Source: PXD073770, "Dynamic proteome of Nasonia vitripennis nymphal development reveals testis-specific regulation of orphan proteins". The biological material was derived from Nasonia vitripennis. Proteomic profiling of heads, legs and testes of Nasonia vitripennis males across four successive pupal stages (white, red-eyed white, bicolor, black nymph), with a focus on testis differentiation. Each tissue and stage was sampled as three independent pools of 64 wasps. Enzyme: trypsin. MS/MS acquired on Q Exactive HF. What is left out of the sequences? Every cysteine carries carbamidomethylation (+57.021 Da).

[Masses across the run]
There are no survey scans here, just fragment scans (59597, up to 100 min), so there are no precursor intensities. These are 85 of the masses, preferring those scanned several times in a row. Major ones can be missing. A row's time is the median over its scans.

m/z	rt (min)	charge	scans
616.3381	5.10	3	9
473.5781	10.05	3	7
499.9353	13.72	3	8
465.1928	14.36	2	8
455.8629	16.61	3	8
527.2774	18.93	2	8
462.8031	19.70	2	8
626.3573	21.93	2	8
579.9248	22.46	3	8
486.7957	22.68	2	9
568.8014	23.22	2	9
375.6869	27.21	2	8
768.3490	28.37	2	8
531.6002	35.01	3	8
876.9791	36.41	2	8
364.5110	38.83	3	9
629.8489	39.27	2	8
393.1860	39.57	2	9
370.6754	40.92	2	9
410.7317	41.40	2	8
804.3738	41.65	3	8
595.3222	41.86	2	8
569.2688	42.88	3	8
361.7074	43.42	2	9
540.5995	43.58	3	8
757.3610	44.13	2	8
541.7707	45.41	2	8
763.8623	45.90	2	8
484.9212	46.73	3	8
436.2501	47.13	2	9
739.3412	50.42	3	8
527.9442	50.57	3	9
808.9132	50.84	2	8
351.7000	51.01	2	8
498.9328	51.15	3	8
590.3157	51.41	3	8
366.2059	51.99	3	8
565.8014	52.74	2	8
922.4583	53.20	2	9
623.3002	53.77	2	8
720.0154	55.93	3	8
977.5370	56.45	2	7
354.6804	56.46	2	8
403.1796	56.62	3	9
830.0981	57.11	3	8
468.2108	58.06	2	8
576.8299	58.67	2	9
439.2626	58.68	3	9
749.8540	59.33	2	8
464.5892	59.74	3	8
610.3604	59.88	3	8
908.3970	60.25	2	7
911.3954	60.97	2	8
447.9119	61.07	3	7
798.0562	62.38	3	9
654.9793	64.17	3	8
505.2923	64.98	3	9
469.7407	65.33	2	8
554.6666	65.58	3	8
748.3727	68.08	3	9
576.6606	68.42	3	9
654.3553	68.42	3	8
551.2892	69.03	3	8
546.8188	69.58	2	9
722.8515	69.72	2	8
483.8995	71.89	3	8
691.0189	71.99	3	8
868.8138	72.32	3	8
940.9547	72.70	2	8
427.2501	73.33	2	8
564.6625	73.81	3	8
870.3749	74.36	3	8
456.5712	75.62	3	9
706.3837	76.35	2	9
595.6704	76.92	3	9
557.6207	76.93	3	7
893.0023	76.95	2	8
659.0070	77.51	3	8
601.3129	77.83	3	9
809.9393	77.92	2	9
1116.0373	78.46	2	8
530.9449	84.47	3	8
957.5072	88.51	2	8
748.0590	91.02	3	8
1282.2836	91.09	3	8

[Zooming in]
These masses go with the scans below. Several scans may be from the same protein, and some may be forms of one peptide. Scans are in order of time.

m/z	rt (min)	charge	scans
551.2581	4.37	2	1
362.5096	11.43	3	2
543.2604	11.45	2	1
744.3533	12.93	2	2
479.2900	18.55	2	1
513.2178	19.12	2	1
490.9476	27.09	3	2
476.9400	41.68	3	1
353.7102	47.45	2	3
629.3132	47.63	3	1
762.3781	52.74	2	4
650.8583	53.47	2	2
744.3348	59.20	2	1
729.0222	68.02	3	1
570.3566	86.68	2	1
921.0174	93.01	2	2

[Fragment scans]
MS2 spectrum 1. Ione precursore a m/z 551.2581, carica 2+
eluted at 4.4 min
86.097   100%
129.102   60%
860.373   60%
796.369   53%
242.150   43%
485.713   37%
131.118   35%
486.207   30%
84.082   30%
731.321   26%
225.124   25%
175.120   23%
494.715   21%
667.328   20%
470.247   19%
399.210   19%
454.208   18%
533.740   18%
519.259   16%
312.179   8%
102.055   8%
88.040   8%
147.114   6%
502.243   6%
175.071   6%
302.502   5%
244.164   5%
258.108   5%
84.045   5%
Candidate: IQENM[Oxidation]ASHR - firm
Protein: La protein homolog (100121050, A0A7M7IYU5)
Peak annotations:
m/z 84.045: immonium E-H2O
m/z 86.097: immonium L/I
m/z 102.055: immonium E
m/z 175.120: y1
m/z 225.124: b2-NH3
m/z 242.150: b2
m/z 258.108: int QE
m/z 312.179: y2
m/z 399.210: y3
m/z 470.247: y4
m/z 485.713: y8-H2O++
m/z 486.207: y8-NH3++
m/z 494.715: y8++
m/z 519.259: p-CH4SO++
m/z 667.328: y6-CH4SO
m/z 731.321: y6
m/z 796.369: y7-CH4SO
m/z 860.373: y7

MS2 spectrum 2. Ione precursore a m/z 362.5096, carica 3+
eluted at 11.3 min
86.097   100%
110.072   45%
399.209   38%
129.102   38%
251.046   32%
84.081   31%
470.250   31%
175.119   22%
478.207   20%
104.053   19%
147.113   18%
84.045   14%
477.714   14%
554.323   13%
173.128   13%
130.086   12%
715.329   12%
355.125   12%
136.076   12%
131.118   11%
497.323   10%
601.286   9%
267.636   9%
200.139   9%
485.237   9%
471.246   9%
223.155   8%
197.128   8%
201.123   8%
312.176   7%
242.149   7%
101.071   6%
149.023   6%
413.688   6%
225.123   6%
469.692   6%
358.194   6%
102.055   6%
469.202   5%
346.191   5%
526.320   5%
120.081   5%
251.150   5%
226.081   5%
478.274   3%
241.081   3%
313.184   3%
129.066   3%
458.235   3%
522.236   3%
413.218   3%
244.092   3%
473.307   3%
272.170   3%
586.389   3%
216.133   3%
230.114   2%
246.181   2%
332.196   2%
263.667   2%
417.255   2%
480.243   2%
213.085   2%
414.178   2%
Against scan 1, this peptide measures about 15.99 Da lighter. The peaks in common include that scan's b2, y1, y2, y3 and y4. Moved by the same mass: that scan's y6 to 715.329.
Candidate: IQENMASHR - firm
Protein: La protein homolog (100121050, A0A7M7IYU5)
Peak annotations:
m/z 84.045: immonium E-H2O
m/z 86.097: immonium L/I
m/z 101.071: immonium Q
m/z 102.055: immonium E
m/z 104.053: immonium M
m/z 110.072: immonium H
m/z 175.119: y1
m/z 225.123: b2-NH3
m/z 226.081: int EN-H2O
m/z 242.149: b2
m/z 244.092: int EN
m/z 312.176: y2
m/z 399.209: y3
m/z 413.688: y7-H2O++
m/z 414.178: y7-NH3++
m/z 470.250: y4
m/z 477.714: y8-H2O++
m/z 478.207: y8-NH3++
m/z 485.237: b4
m/z 601.286: y5
m/z 715.329: y6

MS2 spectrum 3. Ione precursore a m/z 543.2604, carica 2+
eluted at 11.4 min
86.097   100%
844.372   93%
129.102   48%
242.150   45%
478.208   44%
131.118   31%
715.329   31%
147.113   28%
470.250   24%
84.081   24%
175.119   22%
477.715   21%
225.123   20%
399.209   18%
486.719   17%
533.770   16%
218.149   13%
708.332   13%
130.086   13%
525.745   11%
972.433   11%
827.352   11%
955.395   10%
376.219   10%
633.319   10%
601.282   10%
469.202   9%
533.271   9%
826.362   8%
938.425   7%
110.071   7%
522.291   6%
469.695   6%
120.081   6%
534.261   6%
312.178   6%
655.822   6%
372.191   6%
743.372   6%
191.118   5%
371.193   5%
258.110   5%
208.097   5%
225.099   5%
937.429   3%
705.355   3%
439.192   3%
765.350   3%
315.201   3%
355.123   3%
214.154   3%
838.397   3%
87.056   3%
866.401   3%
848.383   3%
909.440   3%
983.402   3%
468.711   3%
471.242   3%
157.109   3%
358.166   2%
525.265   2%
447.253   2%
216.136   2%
The same neutral mass as scan 2, at another charge and at about the same time. Recurring here: that scan's b2, y1, y2, y3, y4, y5 and y6.
Candidate: IQENMASHR - firm
Protein: La protein homolog (100121050, A0A7M7IYU5)
Peak annotations:
m/z 86.097: immonium L/I
m/z 87.056: immonium N
m/z 110.071: immonium H
m/z 157.109: y1-H2O
m/z 175.119: y1
m/z 214.154: a2
m/z 225.099: int SH
m/z 225.123: b2-NH3
m/z 242.150: b2
m/z 258.110: int QE
m/z 312.178: y2
m/z 358.166: y6++
m/z 371.193: b3
m/z 399.209: y3
m/z 470.250: y4
m/z 477.715: y8-H2O++
m/z 478.208: y8-NH3++
m/z 486.719: y8++
m/z 534.261: p-H2O++
m/z 601.282: y5
m/z 715.329: y6
m/z 826.362: y7-H2O
m/z 827.352: y7-NH3
m/z 844.372: y7
m/z 955.395: y8-NH3
m/z 972.433: y8

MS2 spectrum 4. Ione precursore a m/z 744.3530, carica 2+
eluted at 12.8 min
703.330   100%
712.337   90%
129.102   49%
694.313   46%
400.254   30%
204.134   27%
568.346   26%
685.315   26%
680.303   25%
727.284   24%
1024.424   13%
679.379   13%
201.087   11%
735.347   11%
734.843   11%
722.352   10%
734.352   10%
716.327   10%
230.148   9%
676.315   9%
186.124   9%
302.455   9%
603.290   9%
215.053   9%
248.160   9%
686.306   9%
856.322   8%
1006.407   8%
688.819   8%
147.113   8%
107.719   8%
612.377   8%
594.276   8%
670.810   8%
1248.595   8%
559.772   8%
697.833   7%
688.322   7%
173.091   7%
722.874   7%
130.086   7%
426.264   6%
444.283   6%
Candidate: unidentified

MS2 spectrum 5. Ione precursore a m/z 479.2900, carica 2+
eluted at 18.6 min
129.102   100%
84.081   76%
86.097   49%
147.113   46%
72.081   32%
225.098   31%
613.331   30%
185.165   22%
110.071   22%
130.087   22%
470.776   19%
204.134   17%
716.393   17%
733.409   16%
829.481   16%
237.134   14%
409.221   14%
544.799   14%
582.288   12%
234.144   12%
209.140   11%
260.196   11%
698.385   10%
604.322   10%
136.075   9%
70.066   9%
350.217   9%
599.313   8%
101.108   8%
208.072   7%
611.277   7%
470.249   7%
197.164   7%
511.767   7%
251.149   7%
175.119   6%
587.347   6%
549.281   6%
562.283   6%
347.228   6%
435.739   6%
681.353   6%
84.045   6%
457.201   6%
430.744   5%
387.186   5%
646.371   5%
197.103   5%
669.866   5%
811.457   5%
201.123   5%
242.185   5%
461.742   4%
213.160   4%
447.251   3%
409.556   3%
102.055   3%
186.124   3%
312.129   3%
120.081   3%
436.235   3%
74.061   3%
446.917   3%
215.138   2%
Candidate: KLENNVLK - firm
Protein: La protein homolog (100121050, A0A7M7IYU5)
Peak annotations:
m/z 72.081: immonium V
m/z 84.045: immonium E-H2O
m/z 84.081: immonium K-NH3
m/z 86.097: immonium L/I
m/z 101.108: a1
m/z 102.055: immonium E
m/z 129.102: y1-H2O
m/z 130.087: y1-NH3
m/z 147.113: y1
m/z 242.185: b2
m/z 260.196: y2
m/z 457.201: int ENNV
m/z 470.776: p-NH3++
m/z 582.288: b5-NH3
m/z 587.347: y5
m/z 599.313: b5
m/z 681.353: b6-NH3
m/z 698.385: b6
m/z 716.393: y6
m/z 811.457: b7
m/z 829.481: y7
Probably mixed in: SHSALDISK [z=2] - b2 225.098, y2 234.144, b3 312.129, y3 347.228, b6 611.277, y6 646.371, y7 733.409

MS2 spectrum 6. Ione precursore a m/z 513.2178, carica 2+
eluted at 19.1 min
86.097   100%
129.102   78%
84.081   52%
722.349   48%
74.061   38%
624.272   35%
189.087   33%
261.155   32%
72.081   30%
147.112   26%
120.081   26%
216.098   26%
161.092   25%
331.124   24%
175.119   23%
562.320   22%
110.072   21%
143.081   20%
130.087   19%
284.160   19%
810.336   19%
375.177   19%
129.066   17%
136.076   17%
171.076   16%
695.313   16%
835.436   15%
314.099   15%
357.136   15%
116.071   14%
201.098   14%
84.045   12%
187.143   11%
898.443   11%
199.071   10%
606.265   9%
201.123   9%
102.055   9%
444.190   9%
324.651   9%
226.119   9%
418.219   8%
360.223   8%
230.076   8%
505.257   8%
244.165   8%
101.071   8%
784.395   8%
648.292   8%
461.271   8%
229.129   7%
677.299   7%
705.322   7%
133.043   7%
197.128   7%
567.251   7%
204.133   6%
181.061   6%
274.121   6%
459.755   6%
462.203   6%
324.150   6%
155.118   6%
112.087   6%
Candidate: no reliable match

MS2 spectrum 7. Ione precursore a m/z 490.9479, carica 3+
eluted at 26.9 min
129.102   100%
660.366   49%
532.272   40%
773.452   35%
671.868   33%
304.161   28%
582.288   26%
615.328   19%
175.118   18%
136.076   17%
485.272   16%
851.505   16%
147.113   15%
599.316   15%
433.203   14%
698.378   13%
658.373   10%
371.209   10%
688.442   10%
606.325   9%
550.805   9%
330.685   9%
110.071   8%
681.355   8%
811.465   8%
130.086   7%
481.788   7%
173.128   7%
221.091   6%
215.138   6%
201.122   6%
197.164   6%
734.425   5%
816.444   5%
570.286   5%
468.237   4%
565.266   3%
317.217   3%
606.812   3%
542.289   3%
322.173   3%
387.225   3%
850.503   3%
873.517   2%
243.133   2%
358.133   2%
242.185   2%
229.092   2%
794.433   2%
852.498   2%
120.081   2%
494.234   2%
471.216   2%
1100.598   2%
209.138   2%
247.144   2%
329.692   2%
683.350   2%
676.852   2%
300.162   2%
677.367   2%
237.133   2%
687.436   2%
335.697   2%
Against scan 5, the neutral mass is about 513.26 Da heavier. The peaks in common include that scan's b2, b5, b6 and b7. Shifted by that mass: that scan's y1 to 660.366 (y5 here), y2 to 773.452 (y6 here), y5 to 1100.598 (y9 here).
Candidate: KLENNVLKVEER - firm
Protein: La protein homolog (100121050, A0A7M7IYU5)
Peak annotations:
m/z 175.118: y1
m/z 215.138: int LE-CO
m/z 229.092: int NN
m/z 242.185: b2
m/z 243.133: int LE
m/z 300.162: b5++
m/z 304.161: y2
m/z 322.173: y5-NH3++
m/z 330.685: y5++
m/z 358.133: int ENN
m/z 387.225: y6++
m/z 433.203: y3
m/z 471.216: int LENN
m/z 485.272: b4
m/z 532.272: y4
m/z 542.289: y9-NH3++
m/z 550.805: y9++
m/z 582.288: b5-NH3
m/z 599.316: b5
m/z 606.325: y10-H2O++
m/z 606.812: y10-NH3++
m/z 615.328: y10++
m/z 660.366: y5
m/z 671.868: y11++
m/z 681.355: b6-NH3
m/z 698.378: b6
m/z 773.452: y6
m/z 794.433: b7-NH3
m/z 811.465: b7
m/z 1100.598: y9

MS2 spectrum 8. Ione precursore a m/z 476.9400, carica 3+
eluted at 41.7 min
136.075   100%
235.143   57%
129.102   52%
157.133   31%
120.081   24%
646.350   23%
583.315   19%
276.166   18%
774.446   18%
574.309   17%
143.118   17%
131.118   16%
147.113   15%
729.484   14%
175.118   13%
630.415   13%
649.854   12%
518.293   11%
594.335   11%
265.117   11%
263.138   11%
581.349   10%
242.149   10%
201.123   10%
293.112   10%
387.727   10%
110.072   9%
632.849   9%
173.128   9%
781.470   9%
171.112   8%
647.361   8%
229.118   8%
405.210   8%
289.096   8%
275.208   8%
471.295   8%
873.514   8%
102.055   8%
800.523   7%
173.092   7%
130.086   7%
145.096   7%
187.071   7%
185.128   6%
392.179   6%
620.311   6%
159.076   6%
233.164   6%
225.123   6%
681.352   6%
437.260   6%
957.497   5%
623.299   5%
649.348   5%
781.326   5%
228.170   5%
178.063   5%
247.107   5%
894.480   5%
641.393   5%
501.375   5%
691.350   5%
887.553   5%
Candidate: LQGENSAVELLKK - firm
Protein: La protein homolog (100121050, A0A7M7IYU5)
Peak annotations:
m/z 102.055: immonium E
m/z 129.102: y1-H2O
m/z 130.086: y1-NH3
m/z 147.113: y1
m/z 225.123: b2-NH3
m/z 242.149: b2
m/z 275.208: y2
m/z 501.375: y4
m/z 594.335: y11++
m/z 630.415: y5
m/z 632.849: b12-H2O++
m/z 649.854: y12-NH3++
m/z 729.484: y6
m/z 800.523: y7
m/z 887.553: y8

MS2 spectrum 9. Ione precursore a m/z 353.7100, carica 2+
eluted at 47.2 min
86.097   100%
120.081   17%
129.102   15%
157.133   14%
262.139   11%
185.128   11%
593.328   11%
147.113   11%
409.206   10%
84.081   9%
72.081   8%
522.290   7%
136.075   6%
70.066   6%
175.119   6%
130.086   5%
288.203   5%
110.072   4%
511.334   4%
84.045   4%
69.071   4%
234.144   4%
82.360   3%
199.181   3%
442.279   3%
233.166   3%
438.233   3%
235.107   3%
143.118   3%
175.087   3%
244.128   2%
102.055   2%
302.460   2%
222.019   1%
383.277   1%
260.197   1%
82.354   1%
Candidate: unidentified

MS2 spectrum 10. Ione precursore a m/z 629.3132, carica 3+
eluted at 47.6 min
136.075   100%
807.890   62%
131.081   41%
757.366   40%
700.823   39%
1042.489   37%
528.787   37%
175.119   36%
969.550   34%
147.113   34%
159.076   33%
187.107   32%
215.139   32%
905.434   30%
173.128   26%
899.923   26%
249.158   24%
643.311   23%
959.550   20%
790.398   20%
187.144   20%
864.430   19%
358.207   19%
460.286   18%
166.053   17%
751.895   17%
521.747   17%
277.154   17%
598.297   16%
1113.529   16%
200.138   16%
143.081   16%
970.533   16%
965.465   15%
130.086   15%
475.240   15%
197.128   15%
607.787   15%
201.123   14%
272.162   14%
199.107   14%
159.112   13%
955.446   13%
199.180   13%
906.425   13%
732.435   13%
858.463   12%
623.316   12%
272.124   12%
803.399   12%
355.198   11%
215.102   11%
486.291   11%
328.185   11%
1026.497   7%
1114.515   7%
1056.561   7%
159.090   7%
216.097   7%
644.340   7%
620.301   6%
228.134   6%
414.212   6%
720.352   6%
Candidate: SALTLDATAHDTNDLTAR - firm
Protein: Eyes absent homolog (A0A7M7H7G3)
Peak annotations:
m/z 131.081: a2
m/z 159.076: b2
m/z 175.119: y1
m/z 272.162: b3
m/z 355.198: b4-H2O
m/z 460.286: y4
m/z 486.291: b5
m/z 521.747: y9++
m/z 607.787: y11++
m/z 623.316: p-H2O+++
m/z 643.311: y12++
m/z 700.823: y13++
m/z 757.366: y14++
m/z 790.398: y7
m/z 807.890: y15++
m/z 864.430: y16++
m/z 905.434: y8
m/z 1042.489: y9
m/z 1113.529: y10

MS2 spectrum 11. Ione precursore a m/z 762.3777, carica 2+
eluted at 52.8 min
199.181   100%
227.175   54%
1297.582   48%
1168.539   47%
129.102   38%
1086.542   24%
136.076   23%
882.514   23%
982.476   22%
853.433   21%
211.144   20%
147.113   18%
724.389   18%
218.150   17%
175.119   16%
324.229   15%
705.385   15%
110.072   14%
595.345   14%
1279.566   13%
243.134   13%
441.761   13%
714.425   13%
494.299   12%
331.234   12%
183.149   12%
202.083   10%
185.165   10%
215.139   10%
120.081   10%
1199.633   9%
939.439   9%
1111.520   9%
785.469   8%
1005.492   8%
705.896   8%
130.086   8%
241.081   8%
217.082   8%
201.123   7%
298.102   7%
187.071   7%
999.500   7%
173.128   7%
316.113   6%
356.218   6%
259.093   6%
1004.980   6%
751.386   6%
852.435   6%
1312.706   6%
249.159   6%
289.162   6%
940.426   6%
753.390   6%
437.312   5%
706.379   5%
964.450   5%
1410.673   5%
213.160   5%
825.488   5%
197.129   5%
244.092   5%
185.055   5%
Candidate: LLEGEEEETYLAK - firm
Protein: La protein homolog (100121050, A0A7M7IYU5)
Peak annotations:
m/z 129.102: y1-H2O
m/z 130.086: y1-NH3
m/z 136.076: immonium Y
m/z 147.113: y1
m/z 187.071: int EG
m/z 199.181: a2
m/z 201.123: y2-NH3
m/z 215.139: int LE-CO
m/z 218.150: y2
m/z 227.175: b2
m/z 241.081: int EE-H2O
m/z 243.134: int LE
m/z 259.093: int EE
m/z 298.102: int EGE-H2O
m/z 316.113: int EGE
m/z 331.234: y3
m/z 356.218: b3
m/z 494.299: y4
m/z 595.345: y5
m/z 706.379: y6-H2O
m/z 724.389: y6
m/z 853.433: y7
m/z 982.476: y8
m/z 1111.520: y9
m/z 1168.539: y10
m/z 1279.566: y11-H2O
m/z 1297.582: y11
m/z 1410.673: y12

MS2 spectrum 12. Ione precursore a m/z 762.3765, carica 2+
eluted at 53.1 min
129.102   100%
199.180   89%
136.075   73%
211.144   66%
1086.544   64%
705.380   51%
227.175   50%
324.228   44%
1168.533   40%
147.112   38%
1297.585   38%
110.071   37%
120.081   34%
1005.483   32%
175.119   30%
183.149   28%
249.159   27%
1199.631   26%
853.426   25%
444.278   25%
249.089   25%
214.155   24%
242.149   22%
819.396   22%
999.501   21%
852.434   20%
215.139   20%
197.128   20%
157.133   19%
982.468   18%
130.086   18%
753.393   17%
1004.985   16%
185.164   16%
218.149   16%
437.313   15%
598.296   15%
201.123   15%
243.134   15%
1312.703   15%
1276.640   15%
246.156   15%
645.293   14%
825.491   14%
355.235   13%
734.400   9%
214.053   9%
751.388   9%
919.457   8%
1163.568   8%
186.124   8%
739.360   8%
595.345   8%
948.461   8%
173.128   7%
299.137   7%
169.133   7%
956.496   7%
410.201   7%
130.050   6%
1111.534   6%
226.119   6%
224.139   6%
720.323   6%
The same precursor as scan 11 and at about the same time. The peaks in common include scan 11's b2, y1, y2, y5, y7, y8, y10 and y11.
Candidate: LLEGEEEETYLAK - firm
Protein: La protein homolog (100121050, A0A7M7IYU5)
Peak annotations:
m/z 129.102: y1-H2O
m/z 130.086: y1-NH3
m/z 136.075: immonium Y
m/z 147.112: y1
m/z 199.180: a2
m/z 201.123: y2-NH3
m/z 218.149: y2
m/z 227.175: b2
m/z 595.345: y5
m/z 853.426: y7
m/z 982.468: y8
m/z 1168.533: y10
m/z 1297.585: y11

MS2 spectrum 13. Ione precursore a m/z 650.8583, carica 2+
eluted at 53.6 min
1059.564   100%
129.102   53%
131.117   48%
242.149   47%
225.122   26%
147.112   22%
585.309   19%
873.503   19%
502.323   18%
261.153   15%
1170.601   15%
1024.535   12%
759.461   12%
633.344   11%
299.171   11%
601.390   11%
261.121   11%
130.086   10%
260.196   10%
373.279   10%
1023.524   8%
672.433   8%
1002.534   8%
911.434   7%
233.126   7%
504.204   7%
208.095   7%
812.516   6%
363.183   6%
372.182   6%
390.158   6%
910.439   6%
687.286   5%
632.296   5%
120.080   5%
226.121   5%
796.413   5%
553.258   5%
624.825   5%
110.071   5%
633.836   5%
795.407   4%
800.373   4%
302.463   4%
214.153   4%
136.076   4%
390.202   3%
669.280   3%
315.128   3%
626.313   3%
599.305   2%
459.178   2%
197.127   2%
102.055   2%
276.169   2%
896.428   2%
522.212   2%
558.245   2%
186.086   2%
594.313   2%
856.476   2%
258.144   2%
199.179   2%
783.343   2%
Relative to scan 8, the neutral mass is about 128.10 Da lighter. Shared peaks include scan 8's b2 and y1. Moved by the same mass: that scan's y4 to 373.279 (y3 here), y5 to 502.323 (y4 here), y6 to 601.390 (y5 here), y7 to 672.433 (y6 here), y8 to 759.461 (y7 here).
Candidate: LQGENSAVELLK - firm
Protein: La protein homolog (100121050, A0A7M7IYU5)
Peak annotations:
m/z 102.055: immonium E
m/z 129.102: y1-H2O
m/z 130.086: y1-NH3
m/z 147.112: y1
m/z 186.086: int QG
m/z 214.153: a2
m/z 225.122: b2-NH3
m/z 242.149: b2
m/z 258.144: int SAV
m/z 260.196: y2
m/z 299.171: b3
m/z 315.128: int QGE
m/z 373.279: y3
m/z 502.323: y4
m/z 585.309: y11-H2O++
m/z 594.313: y11++
m/z 601.390: y5
m/z 672.433: y6
m/z 759.461: y7
m/z 856.476: y8-NH3
m/z 873.503: y8
m/z 1002.534: y9
m/z 1059.564: y10
m/z 1170.601: y11-NH3

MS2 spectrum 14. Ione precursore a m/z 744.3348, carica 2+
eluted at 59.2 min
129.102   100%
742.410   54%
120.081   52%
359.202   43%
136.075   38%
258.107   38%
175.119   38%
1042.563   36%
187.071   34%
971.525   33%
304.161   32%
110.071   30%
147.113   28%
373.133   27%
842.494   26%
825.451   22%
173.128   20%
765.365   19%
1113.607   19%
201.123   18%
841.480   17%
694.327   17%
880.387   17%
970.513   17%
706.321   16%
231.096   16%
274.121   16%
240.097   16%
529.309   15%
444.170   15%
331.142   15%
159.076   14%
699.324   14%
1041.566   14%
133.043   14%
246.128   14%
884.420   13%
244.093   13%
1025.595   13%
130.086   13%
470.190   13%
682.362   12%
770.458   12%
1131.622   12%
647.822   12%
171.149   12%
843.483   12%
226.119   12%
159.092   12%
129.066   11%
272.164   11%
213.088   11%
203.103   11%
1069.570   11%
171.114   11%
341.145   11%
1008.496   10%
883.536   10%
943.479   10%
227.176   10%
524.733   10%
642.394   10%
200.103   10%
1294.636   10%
Candidate: unassigned
Several fragments fit a peptide of similar m/z: ADADAAEVPLIDER [z=2] - y1 175.119, b2 187.071, b3 258.107, y2 304.161, b4 373.133, b5 444.170, y6 742.410, y7 841.480

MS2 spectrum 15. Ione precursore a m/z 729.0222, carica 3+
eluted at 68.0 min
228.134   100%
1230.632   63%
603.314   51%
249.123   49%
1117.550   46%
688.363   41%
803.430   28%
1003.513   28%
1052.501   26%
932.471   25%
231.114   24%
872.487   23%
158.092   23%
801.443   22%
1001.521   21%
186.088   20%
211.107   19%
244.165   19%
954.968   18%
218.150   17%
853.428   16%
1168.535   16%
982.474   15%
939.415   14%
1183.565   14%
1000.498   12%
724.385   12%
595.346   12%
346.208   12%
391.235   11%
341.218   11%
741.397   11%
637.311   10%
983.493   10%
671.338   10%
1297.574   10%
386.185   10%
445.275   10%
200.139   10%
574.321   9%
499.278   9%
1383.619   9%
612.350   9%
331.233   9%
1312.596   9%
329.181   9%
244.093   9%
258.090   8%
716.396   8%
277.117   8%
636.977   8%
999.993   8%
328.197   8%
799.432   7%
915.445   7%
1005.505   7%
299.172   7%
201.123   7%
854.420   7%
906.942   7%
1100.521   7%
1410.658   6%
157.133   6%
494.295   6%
Compared with scan 11, the neutral mass is about 661.30 Da heavier. The peaks in common include scan 11's y4, y5, y6, y7, y8, y10, y11 and y12.
Candidate: EFPCKLLEGEEEETYLAK - good
Protein: La protein homolog (100121050, A0A7M7IYU5)
Peak annotations:
m/z 200.139: y2-H2O
m/z 201.123: y2-NH3
m/z 218.150: y2
m/z 249.123: a2
m/z 277.117: b2
m/z 331.233: y3
m/z 494.295: y4
m/z 595.346: y5
m/z 636.977: y16+++
m/z 637.311: y16+++ isotope
m/z 724.385: y6
m/z 853.428: y7
m/z 954.968: y16++
m/z 982.474: y8
m/z 1168.535: y10
m/z 1297.574: y11
m/z 1410.658: y12
Probably mixed in: NATAVTHEDLMEAINEVQAK [z=3] - b2 186.088, y3 346.208, y4 445.275, y5 574.321, y6 688.363, y7 801.443, y8 872.487, b9 939.415, y9 1001.521, b10 1052.501, b13 1383.619

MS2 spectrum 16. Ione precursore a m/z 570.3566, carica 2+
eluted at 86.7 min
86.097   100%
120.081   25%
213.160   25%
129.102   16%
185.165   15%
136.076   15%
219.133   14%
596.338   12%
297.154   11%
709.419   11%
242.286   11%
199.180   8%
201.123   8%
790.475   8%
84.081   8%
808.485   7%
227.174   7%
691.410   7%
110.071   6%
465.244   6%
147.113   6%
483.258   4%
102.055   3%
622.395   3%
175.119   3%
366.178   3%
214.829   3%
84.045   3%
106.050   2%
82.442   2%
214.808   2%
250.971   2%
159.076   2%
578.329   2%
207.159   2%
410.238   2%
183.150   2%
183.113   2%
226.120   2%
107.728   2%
Candidate: LVLPGAASVILS - firm
Protein: alpha-glucosidase (A0A7M6URF2)
Peak annotations:
m/z 86.097: immonium L/I
m/z 106.050: y1
m/z 159.076: int AS
m/z 185.165: a2
m/z 199.180: int IL-CO
m/z 201.123: y2-H2O
m/z 213.160: b2
m/z 219.133: y2
m/z 226.120: int PGA
m/z 227.174: int IL
m/z 297.154: int PGAA
m/z 483.258: int PGAASV
m/z 622.395: b7
m/z 691.410: b8-H2O
m/z 709.419: b8
m/z 790.475: b9-H2O
m/z 808.485: b9

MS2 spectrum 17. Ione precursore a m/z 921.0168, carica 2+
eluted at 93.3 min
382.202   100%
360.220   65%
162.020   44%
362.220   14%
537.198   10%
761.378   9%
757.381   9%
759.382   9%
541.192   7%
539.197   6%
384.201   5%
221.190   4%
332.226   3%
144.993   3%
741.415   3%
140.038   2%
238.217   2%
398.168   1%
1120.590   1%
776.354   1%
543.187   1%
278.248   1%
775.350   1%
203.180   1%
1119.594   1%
Candidate: no reliable match

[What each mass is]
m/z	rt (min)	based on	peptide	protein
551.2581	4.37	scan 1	IQENM[Oxidation]ASHR	La protein homolog (A0A7M7IYU5)
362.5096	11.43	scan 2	IQENMASHR	La protein homolog (A0A7M7IYU5)
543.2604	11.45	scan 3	IQENMASHR	La protein homolog (A0A7M7IYU5)
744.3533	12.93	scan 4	unknown	-
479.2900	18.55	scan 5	KLENNVLK	La protein homolog (A0A7M7IYU5)
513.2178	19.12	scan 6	unknown	-
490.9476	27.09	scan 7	KLENNVLKVEER	La protein homolog (A0A7M7IYU5)
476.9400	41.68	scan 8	LQGENSAVELLKK	La protein homolog (A0A7M7IYU5)
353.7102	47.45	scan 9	unknown	-
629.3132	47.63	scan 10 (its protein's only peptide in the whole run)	SALTLDATAHDTNDLTAR	Eyes absent homolog (A0A7M7H7G3) (rests on one peptide)
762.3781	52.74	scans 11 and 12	LLEGEEEETYLAK	La protein homolog (A0A7M7IYU5)
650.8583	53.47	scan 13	LQGENSAVELLK	La protein homolog (A0A7M7IYU5)
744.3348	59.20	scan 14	unknown	-
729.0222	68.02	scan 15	EFPCKLLEGEEEETYLAK	La protein homolog (A0A7M7IYU5)
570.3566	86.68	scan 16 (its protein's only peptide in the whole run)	LVLPGAASVILS	alpha-glucosidase (A0A7M6URF2) (rests on one peptide)
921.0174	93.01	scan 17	unknown	-

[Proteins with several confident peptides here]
- Scans 1, 2, 3, 5, 7, 8, 11, 12, 13 and 15: 7 peptides of La protein homolog (100121050, A0A7M7IYU5). These scans cover residues 330-380 of its 414 residues.